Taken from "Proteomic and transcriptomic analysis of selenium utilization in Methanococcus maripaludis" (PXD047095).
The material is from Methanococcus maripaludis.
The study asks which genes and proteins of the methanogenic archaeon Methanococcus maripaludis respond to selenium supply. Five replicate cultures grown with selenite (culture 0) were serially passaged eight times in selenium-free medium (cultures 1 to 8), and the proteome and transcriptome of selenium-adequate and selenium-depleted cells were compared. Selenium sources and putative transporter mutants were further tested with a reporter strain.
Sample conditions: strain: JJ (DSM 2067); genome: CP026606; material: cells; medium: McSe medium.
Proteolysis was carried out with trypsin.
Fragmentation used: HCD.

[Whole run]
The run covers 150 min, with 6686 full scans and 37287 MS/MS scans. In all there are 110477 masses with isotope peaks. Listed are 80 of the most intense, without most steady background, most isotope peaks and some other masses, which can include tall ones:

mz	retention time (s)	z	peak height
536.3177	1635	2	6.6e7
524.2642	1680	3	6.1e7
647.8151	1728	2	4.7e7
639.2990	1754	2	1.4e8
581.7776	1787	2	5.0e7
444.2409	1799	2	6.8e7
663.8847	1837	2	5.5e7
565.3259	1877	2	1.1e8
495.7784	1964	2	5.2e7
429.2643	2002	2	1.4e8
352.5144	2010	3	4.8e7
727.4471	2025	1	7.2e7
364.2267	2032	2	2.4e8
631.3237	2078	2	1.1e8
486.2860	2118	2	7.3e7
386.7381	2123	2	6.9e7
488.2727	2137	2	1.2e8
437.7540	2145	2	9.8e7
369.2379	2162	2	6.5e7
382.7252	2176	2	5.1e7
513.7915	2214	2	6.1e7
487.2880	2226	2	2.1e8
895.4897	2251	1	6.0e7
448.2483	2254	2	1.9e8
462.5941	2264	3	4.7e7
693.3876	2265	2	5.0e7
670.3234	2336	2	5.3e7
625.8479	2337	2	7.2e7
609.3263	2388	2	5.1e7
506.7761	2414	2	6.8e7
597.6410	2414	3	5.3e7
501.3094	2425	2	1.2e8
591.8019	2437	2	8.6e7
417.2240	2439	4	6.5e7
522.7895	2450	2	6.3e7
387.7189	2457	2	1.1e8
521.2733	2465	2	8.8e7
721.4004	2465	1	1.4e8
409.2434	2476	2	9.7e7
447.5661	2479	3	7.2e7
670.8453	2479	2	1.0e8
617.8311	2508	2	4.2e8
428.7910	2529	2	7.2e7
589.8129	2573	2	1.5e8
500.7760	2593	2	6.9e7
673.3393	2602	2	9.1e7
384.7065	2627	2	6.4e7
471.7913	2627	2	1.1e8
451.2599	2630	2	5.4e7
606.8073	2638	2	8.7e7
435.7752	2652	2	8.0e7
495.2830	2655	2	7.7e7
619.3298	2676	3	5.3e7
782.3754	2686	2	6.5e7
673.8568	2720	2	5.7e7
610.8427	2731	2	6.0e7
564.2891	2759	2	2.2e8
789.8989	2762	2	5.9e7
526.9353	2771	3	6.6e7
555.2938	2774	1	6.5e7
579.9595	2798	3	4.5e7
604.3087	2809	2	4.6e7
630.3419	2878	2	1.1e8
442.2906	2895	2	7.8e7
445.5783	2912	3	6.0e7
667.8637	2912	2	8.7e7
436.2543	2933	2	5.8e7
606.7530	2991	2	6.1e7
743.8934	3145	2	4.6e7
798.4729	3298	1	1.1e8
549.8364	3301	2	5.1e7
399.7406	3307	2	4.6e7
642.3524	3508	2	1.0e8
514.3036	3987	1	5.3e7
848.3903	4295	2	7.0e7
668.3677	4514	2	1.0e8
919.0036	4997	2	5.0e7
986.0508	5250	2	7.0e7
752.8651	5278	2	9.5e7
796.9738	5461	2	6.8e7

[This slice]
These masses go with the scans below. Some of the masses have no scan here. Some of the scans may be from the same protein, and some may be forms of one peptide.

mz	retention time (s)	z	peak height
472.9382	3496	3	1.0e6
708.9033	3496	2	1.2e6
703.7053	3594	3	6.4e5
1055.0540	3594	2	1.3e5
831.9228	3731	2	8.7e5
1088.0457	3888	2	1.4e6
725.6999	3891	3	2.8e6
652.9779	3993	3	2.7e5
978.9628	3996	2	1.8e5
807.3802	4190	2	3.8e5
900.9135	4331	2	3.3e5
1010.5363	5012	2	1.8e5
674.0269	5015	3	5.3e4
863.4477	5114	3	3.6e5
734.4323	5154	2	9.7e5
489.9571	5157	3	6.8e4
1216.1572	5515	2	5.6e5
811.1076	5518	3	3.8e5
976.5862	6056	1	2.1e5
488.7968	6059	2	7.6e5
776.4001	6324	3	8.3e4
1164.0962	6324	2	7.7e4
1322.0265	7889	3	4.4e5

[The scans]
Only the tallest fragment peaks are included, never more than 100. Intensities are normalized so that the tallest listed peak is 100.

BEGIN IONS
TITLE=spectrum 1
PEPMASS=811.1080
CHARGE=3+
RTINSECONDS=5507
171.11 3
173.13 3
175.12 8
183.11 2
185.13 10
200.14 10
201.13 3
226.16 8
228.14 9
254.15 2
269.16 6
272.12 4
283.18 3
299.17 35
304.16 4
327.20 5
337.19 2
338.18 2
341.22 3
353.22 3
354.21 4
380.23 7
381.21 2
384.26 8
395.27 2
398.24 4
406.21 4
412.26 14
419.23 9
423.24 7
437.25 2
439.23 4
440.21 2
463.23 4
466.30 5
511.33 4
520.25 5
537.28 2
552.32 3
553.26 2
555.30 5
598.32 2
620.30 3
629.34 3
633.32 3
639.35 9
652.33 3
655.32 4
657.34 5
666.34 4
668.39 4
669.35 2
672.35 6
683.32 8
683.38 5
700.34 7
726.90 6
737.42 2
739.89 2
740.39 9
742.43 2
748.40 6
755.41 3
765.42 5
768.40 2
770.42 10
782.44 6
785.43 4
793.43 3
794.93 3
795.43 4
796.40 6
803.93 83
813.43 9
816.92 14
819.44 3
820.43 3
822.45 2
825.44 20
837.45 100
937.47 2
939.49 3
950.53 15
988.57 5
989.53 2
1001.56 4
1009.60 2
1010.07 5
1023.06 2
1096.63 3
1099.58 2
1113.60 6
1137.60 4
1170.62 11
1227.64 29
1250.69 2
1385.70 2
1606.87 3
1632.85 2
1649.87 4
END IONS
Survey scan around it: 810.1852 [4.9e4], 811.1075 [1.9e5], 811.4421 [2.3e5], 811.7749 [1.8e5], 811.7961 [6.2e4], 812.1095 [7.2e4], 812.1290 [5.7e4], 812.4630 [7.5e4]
Leading candidate: none found

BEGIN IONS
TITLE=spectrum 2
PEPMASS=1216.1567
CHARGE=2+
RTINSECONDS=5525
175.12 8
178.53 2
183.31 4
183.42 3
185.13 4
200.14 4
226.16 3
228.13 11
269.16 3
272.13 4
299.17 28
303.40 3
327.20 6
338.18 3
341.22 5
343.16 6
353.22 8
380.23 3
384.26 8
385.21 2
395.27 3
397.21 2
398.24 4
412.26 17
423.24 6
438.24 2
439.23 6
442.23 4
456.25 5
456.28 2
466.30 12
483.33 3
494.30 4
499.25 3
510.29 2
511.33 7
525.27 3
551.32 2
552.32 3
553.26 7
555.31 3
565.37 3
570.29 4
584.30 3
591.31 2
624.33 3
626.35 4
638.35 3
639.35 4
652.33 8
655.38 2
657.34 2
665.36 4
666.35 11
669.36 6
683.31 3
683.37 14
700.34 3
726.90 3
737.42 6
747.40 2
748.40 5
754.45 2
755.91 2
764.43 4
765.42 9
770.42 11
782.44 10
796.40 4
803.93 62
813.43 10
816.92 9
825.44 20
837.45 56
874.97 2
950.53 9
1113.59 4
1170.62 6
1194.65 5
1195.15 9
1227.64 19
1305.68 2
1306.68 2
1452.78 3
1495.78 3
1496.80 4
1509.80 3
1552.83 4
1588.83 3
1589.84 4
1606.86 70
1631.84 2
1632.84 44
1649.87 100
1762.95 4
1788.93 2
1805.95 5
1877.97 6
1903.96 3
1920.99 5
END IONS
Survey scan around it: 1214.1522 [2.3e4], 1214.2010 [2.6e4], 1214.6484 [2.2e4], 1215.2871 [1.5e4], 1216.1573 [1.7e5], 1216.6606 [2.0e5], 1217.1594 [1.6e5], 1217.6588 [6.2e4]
Leading candidate: ALNLVDGVPGPK(carb)GGYIPTSLTYR
Conf.: 90%
Other contenders: none
Peak assignments:
175.12  y1
185.13  b2
200.14  internal LN-CO
228.13  internal LN
269.16  internal PK(carb)
272.13  internal VDG
299.17  b3
327.20  internal NLV
338.18  y2
341.22  internal LNL
384.26  a4
385.21  internal LVDG
412.26  b4
423.24  internal PGPK(carb)
439.23  y3
442.23  internal NLVD
483.33  a5
494.30  b5-NH3
511.33  b5
552.32  y4
626.35  b6
639.35  y5
655.38  a7
665.36  b7-H2O
666.35  b7-NH3
683.37  b7
748.40  y13++
754.45  a8
764.43  b8-H2O
765.42  b8-NH3
782.44  b8
816.92  y15-NH3++
825.44  y15++
837.45  y7
874.97  y16++
950.53  y8
1113.59  y9
1170.62  y10
1227.64  y11
1495.78  y13
1552.83  y14
1632.84  y15-NH3
1649.87  y15
1788.93  y17-NH3
1805.95  y17
1903.96  y18-NH3
1920.99  y18

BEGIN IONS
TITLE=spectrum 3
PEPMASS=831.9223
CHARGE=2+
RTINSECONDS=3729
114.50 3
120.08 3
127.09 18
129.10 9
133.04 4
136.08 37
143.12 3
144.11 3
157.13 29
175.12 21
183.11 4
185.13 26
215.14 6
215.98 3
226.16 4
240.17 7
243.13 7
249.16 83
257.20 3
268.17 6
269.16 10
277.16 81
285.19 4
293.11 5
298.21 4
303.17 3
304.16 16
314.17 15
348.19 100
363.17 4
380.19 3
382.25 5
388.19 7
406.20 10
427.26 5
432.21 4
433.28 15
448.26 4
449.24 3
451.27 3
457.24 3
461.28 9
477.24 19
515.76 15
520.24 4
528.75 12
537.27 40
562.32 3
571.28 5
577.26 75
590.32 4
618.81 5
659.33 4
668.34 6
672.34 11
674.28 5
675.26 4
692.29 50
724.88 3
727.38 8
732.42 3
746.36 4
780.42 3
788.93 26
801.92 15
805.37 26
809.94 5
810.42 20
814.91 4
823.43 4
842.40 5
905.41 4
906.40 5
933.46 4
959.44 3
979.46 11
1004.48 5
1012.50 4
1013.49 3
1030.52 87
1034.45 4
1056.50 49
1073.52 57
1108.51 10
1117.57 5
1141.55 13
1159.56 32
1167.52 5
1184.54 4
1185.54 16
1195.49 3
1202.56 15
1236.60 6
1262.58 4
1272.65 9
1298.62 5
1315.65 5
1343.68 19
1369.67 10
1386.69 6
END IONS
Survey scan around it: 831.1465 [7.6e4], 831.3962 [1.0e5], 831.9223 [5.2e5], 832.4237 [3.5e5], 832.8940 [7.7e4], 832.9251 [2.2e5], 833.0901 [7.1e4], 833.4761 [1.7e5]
Leading candidate: no confident match

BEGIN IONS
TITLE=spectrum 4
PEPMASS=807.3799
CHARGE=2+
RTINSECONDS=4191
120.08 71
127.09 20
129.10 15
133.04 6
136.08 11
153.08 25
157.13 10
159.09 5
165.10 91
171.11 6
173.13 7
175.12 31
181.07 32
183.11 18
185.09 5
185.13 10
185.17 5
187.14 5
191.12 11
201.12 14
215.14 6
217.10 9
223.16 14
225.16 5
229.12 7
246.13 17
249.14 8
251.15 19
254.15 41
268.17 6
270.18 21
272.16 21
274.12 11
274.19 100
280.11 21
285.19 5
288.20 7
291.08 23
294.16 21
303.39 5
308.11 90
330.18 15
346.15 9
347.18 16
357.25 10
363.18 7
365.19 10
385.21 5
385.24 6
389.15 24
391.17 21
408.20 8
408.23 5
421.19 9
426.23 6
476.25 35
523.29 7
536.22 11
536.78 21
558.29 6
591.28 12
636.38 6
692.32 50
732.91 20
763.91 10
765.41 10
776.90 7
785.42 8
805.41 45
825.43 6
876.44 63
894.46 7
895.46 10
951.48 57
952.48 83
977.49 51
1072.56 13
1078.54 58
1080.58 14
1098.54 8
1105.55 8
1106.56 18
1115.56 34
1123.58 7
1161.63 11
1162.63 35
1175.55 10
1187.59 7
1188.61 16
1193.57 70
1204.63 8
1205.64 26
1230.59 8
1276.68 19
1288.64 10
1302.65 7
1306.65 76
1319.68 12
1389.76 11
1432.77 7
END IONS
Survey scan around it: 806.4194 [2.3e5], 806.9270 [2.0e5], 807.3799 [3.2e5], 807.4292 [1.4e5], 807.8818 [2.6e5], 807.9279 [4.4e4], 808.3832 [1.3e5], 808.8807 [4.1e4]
Leading candidate: FC(cam)LDTTAITDSDVR
Conf.: 99%
Other contenders: none
Peak assignments:
120.08  imm F
133.04  imm C(cam)
157.13  internal AI-CO
175.12  y1
185.13  internal AI
187.14  internal IT-CO
201.12  internal LD-CO
215.14  internal IT
229.12  internal LD
246.13  internal C(cam)L-CO
274.12  internal C(cam)L
274.19  y2
280.11  a2
308.11  b2
389.15  internal C(cam)LD
421.19  b3
476.25  y4
536.22  b4
591.28  y5
692.32  y6
805.41  y7
876.44  y8
977.49  y9
1078.54  y10
1175.55  y11-H2O
1193.57  y11
1288.64  y12-H2O
1306.65  y12

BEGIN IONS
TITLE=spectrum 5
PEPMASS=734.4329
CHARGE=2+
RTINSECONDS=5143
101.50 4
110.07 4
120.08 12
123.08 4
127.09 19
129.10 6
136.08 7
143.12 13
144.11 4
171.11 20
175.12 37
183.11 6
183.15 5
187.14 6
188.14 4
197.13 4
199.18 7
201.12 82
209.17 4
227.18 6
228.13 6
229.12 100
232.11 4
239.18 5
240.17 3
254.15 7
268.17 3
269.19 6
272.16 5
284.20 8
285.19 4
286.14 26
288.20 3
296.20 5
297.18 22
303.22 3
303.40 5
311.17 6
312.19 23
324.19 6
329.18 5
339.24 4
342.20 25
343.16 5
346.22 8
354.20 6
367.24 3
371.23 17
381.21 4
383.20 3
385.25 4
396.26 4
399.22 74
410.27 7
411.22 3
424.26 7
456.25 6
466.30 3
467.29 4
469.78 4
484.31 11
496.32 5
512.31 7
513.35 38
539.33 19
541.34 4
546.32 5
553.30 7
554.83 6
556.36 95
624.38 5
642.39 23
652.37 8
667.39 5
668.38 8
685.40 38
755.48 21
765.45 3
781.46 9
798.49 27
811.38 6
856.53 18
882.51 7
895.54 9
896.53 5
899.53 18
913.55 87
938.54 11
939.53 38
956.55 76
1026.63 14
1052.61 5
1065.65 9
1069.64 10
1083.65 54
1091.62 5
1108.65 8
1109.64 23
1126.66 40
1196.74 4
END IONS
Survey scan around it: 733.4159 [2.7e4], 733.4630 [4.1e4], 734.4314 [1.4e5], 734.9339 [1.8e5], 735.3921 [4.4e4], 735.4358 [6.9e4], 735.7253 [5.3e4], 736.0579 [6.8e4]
Leading candidate: DLIGLGTLEPIK(carb)R
Conf.: 90%
Other contenders: none
Peak assignments:
143.12  internal IG-CO
171.11  internal IG
175.12  y1
199.18  internal LI-CO
201.12  a2
227.18  internal LI
228.13  internal GLG
229.12  b2
254.15  internal LGT-H2O
272.16  internal LGT
284.20  internal LIG
285.19  internal IK(carb)
324.19  b3-H2O
329.18  internal GLGT
342.20  b3
346.22  y2
371.23  a4
381.21  b4-H2O
385.25  internal LGTL
399.22  b4
469.78  y8-H2O++
484.31  a5
512.31  b5
539.33  y4-NH3
554.83  y10-H2O++
556.36  y4
652.37  b7-H2O
667.39  y5-H2O
668.38  y5-NH3
685.40  y5
765.45  b8-H2O
781.46  y6-NH3
798.49  y6
882.51  y7-NH3
899.53  y7
938.54  y8-H2O
939.53  y8-NH3
956.55  y8
1052.61  y9-NH3
1069.64  y9
1108.65  y10-H2O
1109.64  y10-NH3
1126.66  y10

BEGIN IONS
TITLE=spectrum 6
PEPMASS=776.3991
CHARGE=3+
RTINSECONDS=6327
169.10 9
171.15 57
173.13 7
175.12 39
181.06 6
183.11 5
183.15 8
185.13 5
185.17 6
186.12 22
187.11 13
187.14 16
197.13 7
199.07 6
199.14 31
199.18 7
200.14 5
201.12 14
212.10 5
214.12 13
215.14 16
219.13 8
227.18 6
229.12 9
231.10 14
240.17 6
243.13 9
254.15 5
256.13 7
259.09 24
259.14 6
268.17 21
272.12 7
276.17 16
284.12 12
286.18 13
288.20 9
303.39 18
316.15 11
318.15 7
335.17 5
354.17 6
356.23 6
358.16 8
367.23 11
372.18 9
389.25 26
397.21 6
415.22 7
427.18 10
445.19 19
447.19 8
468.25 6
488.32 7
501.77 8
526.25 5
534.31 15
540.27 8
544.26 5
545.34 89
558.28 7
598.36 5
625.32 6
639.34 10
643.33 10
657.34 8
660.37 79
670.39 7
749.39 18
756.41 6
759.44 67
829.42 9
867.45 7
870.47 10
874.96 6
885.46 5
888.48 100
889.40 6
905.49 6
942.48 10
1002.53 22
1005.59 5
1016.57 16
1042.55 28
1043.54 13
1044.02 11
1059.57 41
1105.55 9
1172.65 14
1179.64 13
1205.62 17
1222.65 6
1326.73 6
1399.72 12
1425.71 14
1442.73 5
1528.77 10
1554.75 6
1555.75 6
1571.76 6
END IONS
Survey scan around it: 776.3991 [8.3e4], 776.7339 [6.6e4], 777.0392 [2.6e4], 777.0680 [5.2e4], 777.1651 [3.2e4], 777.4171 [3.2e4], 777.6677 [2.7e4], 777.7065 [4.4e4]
Leading candidate: VVSVEEIEGYYK(carb)EVDGVITR
Conf.: 90%
Other contenders: none
Peak assignments:
169.10  internal VS-H2O
171.15  a2
175.12  y1
186.12  y3-H2O++
187.11  internal VS
187.14  internal IT-CO
197.13  internal IT-H2O
199.14  b2
201.12  internal VE-CO
215.14  internal IT
229.12  internal VE
231.10  internal EE-CO
243.13  internal EI
259.09  internal EE
259.14  y2-NH3
268.17  b3-H2O
272.12  internal VDG
276.17  y2
286.18  b3
316.15  internal SVE
335.17  internal YK(carb)
354.17  internal EEI-H2O
358.16  internal VEE
367.23  b4-H2O
372.18  internal EEI
389.25  y3
415.22  internal VSVE
445.19  internal SVEE
488.32  y4
545.34  y5
625.32  b6-H2O
643.33  b6
660.37  y6
756.41  b7
759.44  y7
867.45  b8-H2O
870.47  y8-H2O
885.46  b8
888.48  y8
942.48  b9
1042.55  y9-NH3
1105.55  b10
1205.62  y10-NH3
1222.65  y10
1425.71  y12-NH3
1442.73  y12
1554.75  y13-NH3
1555.75  y13-NH3 iso1
1571.76  y13

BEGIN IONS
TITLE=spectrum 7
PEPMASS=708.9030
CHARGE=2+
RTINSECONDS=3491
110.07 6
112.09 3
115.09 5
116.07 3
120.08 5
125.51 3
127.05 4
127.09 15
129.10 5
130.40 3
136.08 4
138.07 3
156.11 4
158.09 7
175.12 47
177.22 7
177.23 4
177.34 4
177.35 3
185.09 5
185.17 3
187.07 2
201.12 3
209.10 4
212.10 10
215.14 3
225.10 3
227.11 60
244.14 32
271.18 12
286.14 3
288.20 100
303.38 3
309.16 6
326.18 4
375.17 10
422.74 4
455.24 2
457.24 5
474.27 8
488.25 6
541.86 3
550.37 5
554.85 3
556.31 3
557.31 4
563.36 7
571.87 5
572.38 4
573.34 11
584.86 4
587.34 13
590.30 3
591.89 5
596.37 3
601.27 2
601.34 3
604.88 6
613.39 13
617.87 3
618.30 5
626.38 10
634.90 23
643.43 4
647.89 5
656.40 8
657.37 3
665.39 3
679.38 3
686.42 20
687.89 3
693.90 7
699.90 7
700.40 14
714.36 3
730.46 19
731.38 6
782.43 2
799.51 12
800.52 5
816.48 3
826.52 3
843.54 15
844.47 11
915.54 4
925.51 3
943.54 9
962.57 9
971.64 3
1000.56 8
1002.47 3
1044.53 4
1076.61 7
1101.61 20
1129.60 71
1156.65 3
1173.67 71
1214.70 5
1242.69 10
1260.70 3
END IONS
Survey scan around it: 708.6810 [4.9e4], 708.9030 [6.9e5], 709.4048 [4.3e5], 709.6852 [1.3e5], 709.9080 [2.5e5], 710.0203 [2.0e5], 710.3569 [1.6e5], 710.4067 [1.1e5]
Leading candidate: SRPNYIIVGEIR
Conf.: 99%
Other contenders: none
Peak assignments:
112.09  imm R-NH3
136.08  imm Y
158.09  y1-NH3
175.12  y1
187.07  internal GE
212.10  internal PN
227.11  b2-NH3
244.14  b2
271.18  y2-NH3
286.14  internal VGE
288.20  y2
375.17  internal PNY
422.74  b7++
455.24  b4
457.24  y4-NH3
474.27  y4
488.25  internal PNYI
556.31  y5-NH3
573.34  y5
587.34  y10++
590.30  a5
601.27  b5-NH3
601.34  internal PNYII
618.30  b5
665.39  y11++
686.42  y6
699.90  parent-H2O++
700.40  parent-NH3++
714.36  b6-NH3
731.38  b6
799.51  y7
816.48  a7
844.47  b7
915.54  a8
943.54  b8
962.57  y8
1000.56  b9
1076.61  y9
1101.61  a10
1129.60  b10
1173.67  y10
1214.70  a11
1242.69  b11

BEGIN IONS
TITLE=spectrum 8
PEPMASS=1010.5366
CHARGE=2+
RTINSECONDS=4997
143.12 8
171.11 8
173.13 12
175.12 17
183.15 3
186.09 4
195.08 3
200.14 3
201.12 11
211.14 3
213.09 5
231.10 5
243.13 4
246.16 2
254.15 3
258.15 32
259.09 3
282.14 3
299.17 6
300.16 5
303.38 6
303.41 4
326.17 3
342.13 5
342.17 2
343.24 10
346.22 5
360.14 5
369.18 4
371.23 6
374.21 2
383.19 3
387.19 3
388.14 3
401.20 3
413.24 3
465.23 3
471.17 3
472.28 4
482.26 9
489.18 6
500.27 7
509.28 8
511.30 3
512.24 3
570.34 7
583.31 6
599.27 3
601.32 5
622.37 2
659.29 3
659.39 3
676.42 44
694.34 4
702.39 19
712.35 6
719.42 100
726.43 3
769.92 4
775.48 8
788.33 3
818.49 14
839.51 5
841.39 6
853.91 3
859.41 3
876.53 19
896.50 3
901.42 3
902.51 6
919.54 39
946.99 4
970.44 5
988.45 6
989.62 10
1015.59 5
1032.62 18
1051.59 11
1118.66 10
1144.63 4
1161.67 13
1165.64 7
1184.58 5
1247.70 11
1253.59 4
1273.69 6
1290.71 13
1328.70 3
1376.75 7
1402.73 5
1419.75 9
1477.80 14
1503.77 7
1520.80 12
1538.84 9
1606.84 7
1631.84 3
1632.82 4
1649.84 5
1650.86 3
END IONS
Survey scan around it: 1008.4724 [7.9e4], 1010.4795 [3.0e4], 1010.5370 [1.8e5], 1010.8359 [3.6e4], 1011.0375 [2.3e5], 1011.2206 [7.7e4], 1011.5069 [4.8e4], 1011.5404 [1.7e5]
Leading candidate: SLGLETEEEITVPIYK(carb)R
Conf.: 90%
Other contenders: none
Peak assignments:
143.12  internal LG-CO
171.11  internal LG
173.13  a2
175.12  y1
183.15  internal PI-CO
201.12  b2
211.14  internal PI
213.09  internal ET-H2O
231.10  internal ET
243.13  internal LE
258.15  b3
259.09  internal EE
282.14  internal GLE-H2O
300.16  internal GLE
342.13  internal ETE-H2O
343.24  a4
346.22  y2
360.14  internal ETE
371.23  b4
374.21  internal PIY
388.14  internal EEE
401.20  internal GLET
413.24  internal LGLE
472.28  a5
482.26  b5-H2O
489.18  internal ETEE
500.27  b5
509.28  y3
583.31  b6-H2O
601.32  b6
622.37  y4
702.39  y5-NH3
712.35  b7-H2O
719.42  y5
818.49  y6
841.39  b8-H2O
859.41  b8
902.51  y7-NH3
919.54  y7
970.44  b9-H2O
988.45  b9
1015.59  y8-NH3
1032.62  y8
1144.63  y9-NH3
1161.67  y9
1184.58  b11-H2O
1273.69  y10-NH3
1290.71  y10
1402.73  y11-NH3
1419.75  y11
1503.77  y12-NH3
1520.80  y12
1631.84  y13-H2O
1632.82  y13-NH3
1649.84  y13

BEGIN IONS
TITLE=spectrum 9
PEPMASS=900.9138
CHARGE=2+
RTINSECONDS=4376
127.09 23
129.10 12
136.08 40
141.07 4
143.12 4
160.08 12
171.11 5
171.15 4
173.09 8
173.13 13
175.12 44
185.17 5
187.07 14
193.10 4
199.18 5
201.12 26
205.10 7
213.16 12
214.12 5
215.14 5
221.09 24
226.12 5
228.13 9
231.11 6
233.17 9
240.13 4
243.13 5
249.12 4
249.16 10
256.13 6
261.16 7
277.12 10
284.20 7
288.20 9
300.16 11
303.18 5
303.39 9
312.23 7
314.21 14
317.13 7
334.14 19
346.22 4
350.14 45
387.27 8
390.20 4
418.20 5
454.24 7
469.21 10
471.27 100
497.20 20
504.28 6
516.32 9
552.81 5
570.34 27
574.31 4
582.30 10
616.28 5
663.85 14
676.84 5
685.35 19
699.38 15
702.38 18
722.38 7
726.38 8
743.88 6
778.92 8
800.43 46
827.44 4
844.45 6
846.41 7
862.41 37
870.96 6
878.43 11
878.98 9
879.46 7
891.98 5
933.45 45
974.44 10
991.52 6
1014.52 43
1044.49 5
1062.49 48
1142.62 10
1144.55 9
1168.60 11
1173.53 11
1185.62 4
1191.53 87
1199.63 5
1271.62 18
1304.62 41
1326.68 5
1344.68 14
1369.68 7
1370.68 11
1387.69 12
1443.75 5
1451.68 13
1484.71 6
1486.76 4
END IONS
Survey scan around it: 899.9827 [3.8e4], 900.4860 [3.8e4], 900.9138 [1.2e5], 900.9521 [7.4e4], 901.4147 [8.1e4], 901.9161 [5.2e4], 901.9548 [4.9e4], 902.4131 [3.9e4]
Leading candidate: YGEFIEEAC(cam)GEEVLR
Conf.: 99%
Other contenders: none
Peak assignments:
136.08  imm Y
175.12  y1
193.10  a2
221.09  b2
288.20  y2
334.14  internal GEF
350.14  b3
387.27  y3
390.20  internal EFI
469.21  a4
497.20  b4
516.32  y4
685.35  y6-NH3
702.38  y6
862.41  y7
933.45  y8
1062.49  y9
1173.53  y10-H2O
1191.53  y10
1304.62  y11
1451.68  y12

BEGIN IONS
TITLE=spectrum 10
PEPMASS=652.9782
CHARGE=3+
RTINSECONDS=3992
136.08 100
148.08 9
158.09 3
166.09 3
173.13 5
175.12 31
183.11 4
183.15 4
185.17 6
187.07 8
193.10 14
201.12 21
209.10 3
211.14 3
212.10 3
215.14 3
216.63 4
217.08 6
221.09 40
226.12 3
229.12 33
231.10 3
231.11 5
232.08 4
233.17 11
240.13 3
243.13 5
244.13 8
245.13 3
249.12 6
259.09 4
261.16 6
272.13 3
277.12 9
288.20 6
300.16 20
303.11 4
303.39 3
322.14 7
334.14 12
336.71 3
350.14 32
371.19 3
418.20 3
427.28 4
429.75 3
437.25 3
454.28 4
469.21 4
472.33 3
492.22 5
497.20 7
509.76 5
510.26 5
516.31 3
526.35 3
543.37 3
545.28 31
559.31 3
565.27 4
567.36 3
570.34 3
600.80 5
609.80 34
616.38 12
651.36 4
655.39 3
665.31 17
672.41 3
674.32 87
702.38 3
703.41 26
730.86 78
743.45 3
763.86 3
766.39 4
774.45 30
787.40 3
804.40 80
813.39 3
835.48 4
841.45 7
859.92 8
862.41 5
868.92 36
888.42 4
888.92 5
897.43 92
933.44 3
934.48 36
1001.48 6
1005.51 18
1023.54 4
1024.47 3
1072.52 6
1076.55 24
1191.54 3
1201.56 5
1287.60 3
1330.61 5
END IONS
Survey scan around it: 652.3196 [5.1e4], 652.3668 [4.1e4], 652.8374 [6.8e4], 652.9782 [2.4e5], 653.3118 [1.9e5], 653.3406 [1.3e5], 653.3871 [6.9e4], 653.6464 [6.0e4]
Against scan 9, the neutral mass is about 156.10 Da heavier. Shared peaks include that scan's b2, b3, b4 and y1. Moved by the same mass: that scan's y3 to 543.37 (y4 here), y4 to 672.41 (y5 here).
Leading candidate: YGEFIEEAC(cam)GEEVLRR
Conf.: 99%
Other contenders: none
Peak assignments:
136.08  imm Y
158.09  y1-NH3
175.12  y1
187.07  internal GE
193.10  a2
201.12  internal EV-CO
215.14  internal IE-CO
221.09  b2
229.12  internal EV
231.10  internal EE-CO
232.08  internal AC(cam)
233.17  internal FI-CO
243.13  internal IE
249.12  internal EF-CO
259.09  internal EE
261.16  internal FI
277.12  internal EF
322.14  a3
334.14  internal GEF
336.71  y5++
350.14  b3
427.28  y3-NH3
429.75  y7++
469.21  a4
497.20  b4
509.76  y8++
510.26  y8++ iso1
526.35  y4-NH3
543.37  y4
545.28  y9++
600.80  y10-H2O++
609.80  y10++
655.39  y5-NH3
665.31  y11-H2O++
672.41  y5
674.32  y11++
730.86  y12++
804.40  y13++
841.45  y7-NH3
859.92  y14-H2O++
868.92  y14++
888.42  y15-H2O++
888.92  y15-NH3++
897.43  y15++
1001.48  y8-NH3
1072.52  y9-NH3
1201.56  y10-NH3
1330.61  y11-NH3

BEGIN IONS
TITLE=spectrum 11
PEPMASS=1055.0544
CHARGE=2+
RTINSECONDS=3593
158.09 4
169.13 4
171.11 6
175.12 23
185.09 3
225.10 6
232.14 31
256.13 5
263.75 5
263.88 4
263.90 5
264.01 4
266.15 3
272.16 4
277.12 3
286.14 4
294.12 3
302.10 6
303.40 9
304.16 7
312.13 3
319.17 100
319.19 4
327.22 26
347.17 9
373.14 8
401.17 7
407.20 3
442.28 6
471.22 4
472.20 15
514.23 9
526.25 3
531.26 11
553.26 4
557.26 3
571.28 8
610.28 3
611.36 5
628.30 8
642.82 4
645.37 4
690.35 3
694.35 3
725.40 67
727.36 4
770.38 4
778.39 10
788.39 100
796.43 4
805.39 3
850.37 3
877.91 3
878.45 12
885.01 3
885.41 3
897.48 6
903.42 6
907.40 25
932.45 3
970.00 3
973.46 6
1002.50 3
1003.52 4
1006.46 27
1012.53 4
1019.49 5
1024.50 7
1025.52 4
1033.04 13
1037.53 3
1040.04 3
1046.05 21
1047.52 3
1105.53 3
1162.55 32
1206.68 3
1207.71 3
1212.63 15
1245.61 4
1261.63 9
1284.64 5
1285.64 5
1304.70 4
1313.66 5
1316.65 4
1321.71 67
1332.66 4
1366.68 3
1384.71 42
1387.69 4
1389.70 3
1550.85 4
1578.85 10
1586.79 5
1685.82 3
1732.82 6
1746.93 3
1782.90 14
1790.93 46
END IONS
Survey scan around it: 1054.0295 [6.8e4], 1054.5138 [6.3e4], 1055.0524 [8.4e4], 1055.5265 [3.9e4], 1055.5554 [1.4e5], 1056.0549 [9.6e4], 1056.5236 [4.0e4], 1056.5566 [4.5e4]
Leading candidate: IGRPVSDATPIVDGSLPDGSR
Conf.: 99%
Other contenders: none
Peak assignments:
158.09  y1-NH3
171.11  b2
175.12  y1
319.17  y3
327.22  b3
514.23  y5-NH3
531.26  y5
571.28  internal PVSDAT
725.40  b7
770.38  y8-H2O
788.39  y8
796.43  b8
885.41  y9-H2O
897.48  b9
903.42  y9
970.00  y19++
1002.50  y10
1046.05  parent-H2O++
1206.68  b12
1212.63  y12
1304.70  b13-NH3
1313.66  y13
1321.71  b13
1384.71  y14
1550.85  a16
1578.85  b16
1586.79  y16
1685.82  y17
1782.90  y18
1790.93  b18

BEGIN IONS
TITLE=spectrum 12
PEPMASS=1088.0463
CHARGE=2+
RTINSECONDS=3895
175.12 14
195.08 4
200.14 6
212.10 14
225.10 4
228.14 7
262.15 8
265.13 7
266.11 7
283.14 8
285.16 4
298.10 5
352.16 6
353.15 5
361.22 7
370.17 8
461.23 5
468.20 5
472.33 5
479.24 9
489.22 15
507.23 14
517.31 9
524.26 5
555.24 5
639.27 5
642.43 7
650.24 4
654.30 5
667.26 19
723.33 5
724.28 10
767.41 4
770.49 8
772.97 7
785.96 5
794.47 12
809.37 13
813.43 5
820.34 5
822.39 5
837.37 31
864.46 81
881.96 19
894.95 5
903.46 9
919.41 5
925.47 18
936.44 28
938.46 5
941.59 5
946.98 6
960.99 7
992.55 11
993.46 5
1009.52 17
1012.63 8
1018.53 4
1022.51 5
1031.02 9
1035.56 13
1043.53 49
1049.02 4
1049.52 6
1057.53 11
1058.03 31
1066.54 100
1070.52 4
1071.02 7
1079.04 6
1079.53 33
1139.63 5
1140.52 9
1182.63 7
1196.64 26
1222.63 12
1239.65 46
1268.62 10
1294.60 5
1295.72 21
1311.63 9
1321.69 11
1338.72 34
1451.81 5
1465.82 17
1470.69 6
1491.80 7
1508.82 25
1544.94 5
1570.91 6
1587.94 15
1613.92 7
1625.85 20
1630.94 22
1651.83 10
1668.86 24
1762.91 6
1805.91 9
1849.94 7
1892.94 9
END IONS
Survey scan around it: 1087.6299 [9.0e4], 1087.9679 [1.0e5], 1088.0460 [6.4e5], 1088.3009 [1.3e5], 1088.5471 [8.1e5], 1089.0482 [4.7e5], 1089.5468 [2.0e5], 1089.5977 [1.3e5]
Leading candidate: NPASHC(cam)GIVGFK(carb)PSYGVVSR
Conf.: 90%
Other contenders: none
Peak assignments:
175.12  y1
195.08  b2-NH3
212.10  b2
225.10  internal SH
262.15  y2
265.13  b3-H2O
266.11  b3-NH3
283.14  b3
298.10  internal HC(cam)
352.16  b4-H2O
353.15  b4-NH3
361.22  y3
370.17  b4
468.20  internal HC(cam)GI
479.24  a5
489.22  b5-H2O
507.23  b5
517.31  y5
639.27  a6
650.24  b6-NH3
667.26  b6
724.28  b7
767.41  y7
809.37  a8
820.34  b8-NH3
837.37  b8
864.46  y8
894.95  y16-NH3++
903.46  y16++
919.41  b9-NH3
936.44  b9
938.46  y17-NH3++
946.98  y17++
993.46  b10
1018.53  y9-NH3
1022.51  y19-NH3++
1031.02  y19++
1035.56  y9
1079.04  parent-H2O++
1079.53  parent-NH3++
1140.52  b11
1182.63  y10
1222.63  y11-NH3
1239.65  y11
1294.60  b12-NH3
1311.63  b12
1321.69  y12-NH3
1338.72  y12
1451.81  y13
1491.80  y14-NH3
1508.82  y14
1651.83  y15-NH3
1668.86  y15
1805.91  y16
1892.94  y17

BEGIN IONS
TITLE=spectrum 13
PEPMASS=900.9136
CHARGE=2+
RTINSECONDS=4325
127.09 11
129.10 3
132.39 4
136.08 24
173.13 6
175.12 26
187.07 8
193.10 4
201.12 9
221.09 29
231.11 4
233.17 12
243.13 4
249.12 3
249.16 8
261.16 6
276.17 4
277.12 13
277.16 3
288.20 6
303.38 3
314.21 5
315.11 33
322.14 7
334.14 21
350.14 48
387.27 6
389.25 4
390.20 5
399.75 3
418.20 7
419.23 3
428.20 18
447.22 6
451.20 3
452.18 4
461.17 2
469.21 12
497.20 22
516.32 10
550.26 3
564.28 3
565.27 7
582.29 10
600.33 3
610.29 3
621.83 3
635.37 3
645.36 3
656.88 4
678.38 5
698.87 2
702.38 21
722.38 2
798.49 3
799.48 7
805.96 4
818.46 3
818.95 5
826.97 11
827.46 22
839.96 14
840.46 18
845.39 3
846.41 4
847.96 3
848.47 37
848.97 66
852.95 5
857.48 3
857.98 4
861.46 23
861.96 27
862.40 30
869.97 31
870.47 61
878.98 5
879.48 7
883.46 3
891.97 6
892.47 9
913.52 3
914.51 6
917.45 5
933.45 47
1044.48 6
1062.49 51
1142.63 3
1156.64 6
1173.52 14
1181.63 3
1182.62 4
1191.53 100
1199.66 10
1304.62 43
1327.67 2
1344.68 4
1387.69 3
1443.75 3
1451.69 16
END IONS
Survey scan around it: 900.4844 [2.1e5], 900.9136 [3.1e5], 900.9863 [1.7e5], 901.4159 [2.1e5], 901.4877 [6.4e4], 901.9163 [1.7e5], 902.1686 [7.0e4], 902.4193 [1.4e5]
Same precursor as scan 9. The peaks in common include scan 9's y3, y4, y6, y8, y9, y10, y11 and y12.
Leading candidate: YGEFIEEAC(cam)GEEVLR
Conf.: 99%
Other contenders: none
Peak assignments:
136.08  imm Y
175.12  y1
187.07  internal GE
193.10  a2
221.09  b2
233.17  internal FI-CO
243.13  internal IE
249.12  internal EF-CO
261.16  internal FI
277.12  internal EF
288.20  y2
322.14  a3
334.14  internal GEF
350.14  b3
387.27  y3
390.20  internal EFI
447.22  internal GEFI
469.21  a4
497.20  b4
516.32  y4
582.29  a5
610.29  b5
645.36  y5
702.38  y6
845.39  y7-NH3
933.45  y8
1044.48  y9-H2O
1062.49  y9
1173.52  y10-H2O
1191.53  y10
1304.62  y11
1451.69  y12

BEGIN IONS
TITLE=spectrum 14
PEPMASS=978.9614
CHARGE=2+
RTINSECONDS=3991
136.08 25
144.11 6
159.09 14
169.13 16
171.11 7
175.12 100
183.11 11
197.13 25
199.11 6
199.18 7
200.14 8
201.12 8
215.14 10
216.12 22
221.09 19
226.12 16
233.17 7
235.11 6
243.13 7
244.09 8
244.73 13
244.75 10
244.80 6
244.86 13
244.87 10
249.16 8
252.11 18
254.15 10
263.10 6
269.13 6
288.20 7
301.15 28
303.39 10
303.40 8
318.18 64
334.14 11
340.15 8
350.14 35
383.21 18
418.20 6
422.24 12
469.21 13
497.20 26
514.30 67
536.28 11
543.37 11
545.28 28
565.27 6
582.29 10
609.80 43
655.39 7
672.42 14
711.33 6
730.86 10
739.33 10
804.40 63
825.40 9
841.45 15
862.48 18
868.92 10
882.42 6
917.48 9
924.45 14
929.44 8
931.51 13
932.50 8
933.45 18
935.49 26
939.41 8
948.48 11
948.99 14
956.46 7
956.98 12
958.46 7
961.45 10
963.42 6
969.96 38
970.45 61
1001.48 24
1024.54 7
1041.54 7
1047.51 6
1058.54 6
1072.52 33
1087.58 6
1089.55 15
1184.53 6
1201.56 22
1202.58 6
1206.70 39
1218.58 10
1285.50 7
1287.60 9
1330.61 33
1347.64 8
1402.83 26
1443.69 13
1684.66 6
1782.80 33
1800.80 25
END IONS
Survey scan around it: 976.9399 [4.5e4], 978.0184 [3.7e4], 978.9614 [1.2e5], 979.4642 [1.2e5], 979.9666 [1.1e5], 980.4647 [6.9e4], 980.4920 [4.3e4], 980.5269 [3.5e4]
The same neutral mass as scan 10, in a different charge state and at about the same time. Recurring here: that scan's y1, y4, y5, y9++, y10++, y12++, y13++ and y14++.
Leading candidate: YGEFIEEAC(cam)GEEVLRR
Conf.: 99%
Other contenders: none
Peak assignments:
136.08  imm Y
175.12  y1
215.14  internal IE-CO
221.09  b2
243.13  internal IE
334.14  internal GEF
350.14  b3
469.21  a4
497.20  b4
543.37  y4
545.28  y9++
609.80  y10++
655.39  y5-NH3
672.42  y5
711.33  a6
730.86  y12++
739.33  b6
804.40  y13++
841.45  y7-NH3
868.92  y14++
939.41  b8
969.96  parent-H2O++
970.45  parent-NH3++
1001.48  y8-NH3
1072.52  y9-NH3
1089.55  y9
1201.56  y10-NH3
1218.58  y10
1285.50  b11
1330.61  y11-NH3
1347.64  y11
1443.69  y12-NH3
1782.80  b15

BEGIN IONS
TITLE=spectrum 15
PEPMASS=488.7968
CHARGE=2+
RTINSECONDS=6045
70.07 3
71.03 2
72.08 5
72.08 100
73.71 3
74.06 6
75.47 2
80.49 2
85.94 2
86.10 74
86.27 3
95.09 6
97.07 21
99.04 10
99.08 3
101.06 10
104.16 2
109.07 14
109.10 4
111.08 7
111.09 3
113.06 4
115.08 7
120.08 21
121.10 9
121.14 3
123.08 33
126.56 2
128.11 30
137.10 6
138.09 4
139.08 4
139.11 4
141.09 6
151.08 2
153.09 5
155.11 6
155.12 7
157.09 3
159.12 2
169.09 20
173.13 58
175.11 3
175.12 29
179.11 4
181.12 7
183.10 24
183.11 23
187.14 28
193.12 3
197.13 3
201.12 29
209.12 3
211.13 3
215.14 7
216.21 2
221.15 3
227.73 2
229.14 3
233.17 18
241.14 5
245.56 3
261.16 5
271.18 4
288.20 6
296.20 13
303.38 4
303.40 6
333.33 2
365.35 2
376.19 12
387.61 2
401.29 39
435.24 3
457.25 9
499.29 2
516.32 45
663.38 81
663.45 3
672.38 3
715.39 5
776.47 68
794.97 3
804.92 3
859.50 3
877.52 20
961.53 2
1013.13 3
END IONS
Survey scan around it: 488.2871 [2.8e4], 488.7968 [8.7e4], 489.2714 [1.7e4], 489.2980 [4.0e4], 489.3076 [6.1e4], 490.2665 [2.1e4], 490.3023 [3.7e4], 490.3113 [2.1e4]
Leading candidate: VTLFDLLR
Conf.: 99%
Other contenders: none
Peak assignments:
72.08  imm V
74.06  imm T
86.10  imm L/I
120.08  imm F
173.13  a2
175.12  y1
183.11  b2-H2O
187.14  internal TL-CO
197.13  internal TL-H2O
201.12  b2
215.14  internal TL
233.17  internal LF-CO
261.16  internal LF
271.18  y2-NH3
288.20  y2
296.20  b3-H2O
376.19  internal LFD
401.29  y3
499.29  y4-NH3
516.32  y4
663.38  y5
776.47  y6
859.50  y7-H2O
877.52  y7

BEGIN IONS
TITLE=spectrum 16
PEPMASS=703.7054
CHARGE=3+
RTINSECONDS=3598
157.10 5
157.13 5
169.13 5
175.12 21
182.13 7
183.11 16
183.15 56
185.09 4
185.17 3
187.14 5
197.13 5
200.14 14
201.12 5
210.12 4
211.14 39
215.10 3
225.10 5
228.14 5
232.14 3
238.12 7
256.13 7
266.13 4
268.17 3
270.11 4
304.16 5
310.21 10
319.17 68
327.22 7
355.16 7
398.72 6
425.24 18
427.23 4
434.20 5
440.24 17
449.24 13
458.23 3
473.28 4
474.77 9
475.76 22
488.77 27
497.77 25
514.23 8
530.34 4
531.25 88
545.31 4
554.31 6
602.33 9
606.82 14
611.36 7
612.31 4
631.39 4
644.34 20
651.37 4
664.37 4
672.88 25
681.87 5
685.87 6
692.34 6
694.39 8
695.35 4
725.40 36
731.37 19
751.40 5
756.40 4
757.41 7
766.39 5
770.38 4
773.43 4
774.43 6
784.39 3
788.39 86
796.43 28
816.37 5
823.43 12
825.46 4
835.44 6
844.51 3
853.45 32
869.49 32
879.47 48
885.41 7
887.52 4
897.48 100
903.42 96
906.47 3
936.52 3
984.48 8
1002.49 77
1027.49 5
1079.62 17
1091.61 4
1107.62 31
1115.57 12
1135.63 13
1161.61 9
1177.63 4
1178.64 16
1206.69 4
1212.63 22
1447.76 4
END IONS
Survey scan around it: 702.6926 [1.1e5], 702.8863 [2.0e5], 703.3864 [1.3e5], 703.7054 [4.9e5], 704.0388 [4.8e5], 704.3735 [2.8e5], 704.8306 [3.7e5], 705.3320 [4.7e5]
Same neutral mass as scan 11, in a different charge state and at about the same time. Shared peaks include scan 11's b12, y1, y3, y5, y8, y9, y10 and y12.
Leading candidate: IGRPVSDATPIVDGSLPDGSR
Conf.: 99%
Other contenders: none
Peak assignments:
169.13  internal PV-CO
175.12  y1
183.11  internal SL-H2O
183.15  internal PI-CO
197.13  internal PV
201.12  internal SL
211.14  internal PI
215.10  internal VD
266.13  y5++
270.11  internal PDG
310.21  internal PIV
319.17  y3
327.22  b3
398.72  b8++
425.24  internal PIVD
434.20  y4
440.24  b9-H2O++
449.24  b9++
488.77  b10-H2O++
497.77  b10++
514.23  y5-NH3
531.25  y5
545.31  b11-H2O++
554.31  b11++
606.82  y12++
644.34  y6
725.40  b7
731.37  y7
770.38  y8-H2O
788.39  y8
796.43  b8
869.49  a9
879.47  b9-H2O
885.41  y9-H2O
897.48  b9
903.42  y9
984.48  y10-H2O
1002.49  y10
1079.62  a11
1107.62  b11
1115.57  y11
1206.69  b12
1212.63  y12
1447.76  b15-H2O

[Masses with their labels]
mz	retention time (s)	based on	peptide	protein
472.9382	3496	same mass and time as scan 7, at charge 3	SRPNYIIVGEIR	Flagellar protein FlaI (A0A7J9NRD8)
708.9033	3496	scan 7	SRPNYIIVGEIR	Flagellar protein FlaI (A0A7J9NRD8)
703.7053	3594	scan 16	IGRPVSDATPIVDGSLPDGSR	Flagellar protein FlaI (A0A7J9NRD8)
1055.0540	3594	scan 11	IGRPVSDATPIVDGSLPDGSR	Flagellar protein FlaI (A0A7J9NRD8)
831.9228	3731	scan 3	unlabelled	-
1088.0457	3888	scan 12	NPASHC(cam)GIVGFK(carb)PSYGVVSR	gatA
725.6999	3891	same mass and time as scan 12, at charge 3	NPASHC(cam)GIVGFK(carb)PSYGVVSR	gatA
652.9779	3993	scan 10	YGEFIEEAC(cam)GEEVLRR	gatA
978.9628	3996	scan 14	YGEFIEEAC(cam)GEEVLRR	gatA
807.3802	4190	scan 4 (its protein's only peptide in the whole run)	FC(cam)LDTTAITDSDVR	MMP1472 (or a close relative) (rests on one peptide)
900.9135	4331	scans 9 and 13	YGEFIEEAC(cam)GEEVLR	gatA
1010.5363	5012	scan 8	SLGLETEEEITVPIYK(carb)R	CBS domain-containing protein (A0A7J9PBM1)
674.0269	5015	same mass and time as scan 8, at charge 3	SLGLETEEEITVPIYK(carb)R	CBS domain-containing protein (A0A7J9PBM1)
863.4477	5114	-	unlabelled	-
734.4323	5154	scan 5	DLIGLGTLEPIK(carb)R	Flagellar protein FlaI (A0A7J9NRD8)
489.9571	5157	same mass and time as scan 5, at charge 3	DLIGLGTLEPIK(carb)R	Flagellar protein FlaI (A0A7J9NRD8)
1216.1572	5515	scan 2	ALNLVDGVPGPK(carb)GGYIPTSLTYR	CBS domain-containing protein (A0A7J9PBM1)
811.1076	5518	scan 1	unlabelled	-
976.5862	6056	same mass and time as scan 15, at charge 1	VTLFDLLR	Flagellar protein FlaI (A0A7J9NRD8)
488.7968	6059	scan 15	VTLFDLLR	Flagellar protein FlaI (A0A7J9NRD8)
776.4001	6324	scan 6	VVSVEEIEGYYK(carb)EVDGVITR	Flagellar protein FlaI (A0A7J9NRD8)
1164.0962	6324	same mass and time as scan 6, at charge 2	VVSVEEIEGYYK(carb)EVDGVITR	Flagellar protein FlaI (A0A7J9NRD8)
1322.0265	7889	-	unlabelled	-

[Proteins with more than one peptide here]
- Scans 2 and 8: 2 peptides of CBS domain-containing protein (HNP87_000982, A0A7J9PBM1). These scans cover residues 50-89 of its 303 residues.
- Scans 5, 6, 7, 11, 15 and 16: 5 peptides of Flagellar protein FlaI (HNP86_000052, A0A7J9NRD8). These scans cover residues 161-173, 221-241, 354-361, 366-377 and 444-463 of its 546 residues.
- Scans 9, 10, 12, 13 and 14: 3 peptides of Glutamyl-tRNA(Gln) amidotransferase subunit A (gatA, Q6LX43). These scans cover residues 157-176 and 299-314 of its 431 residues.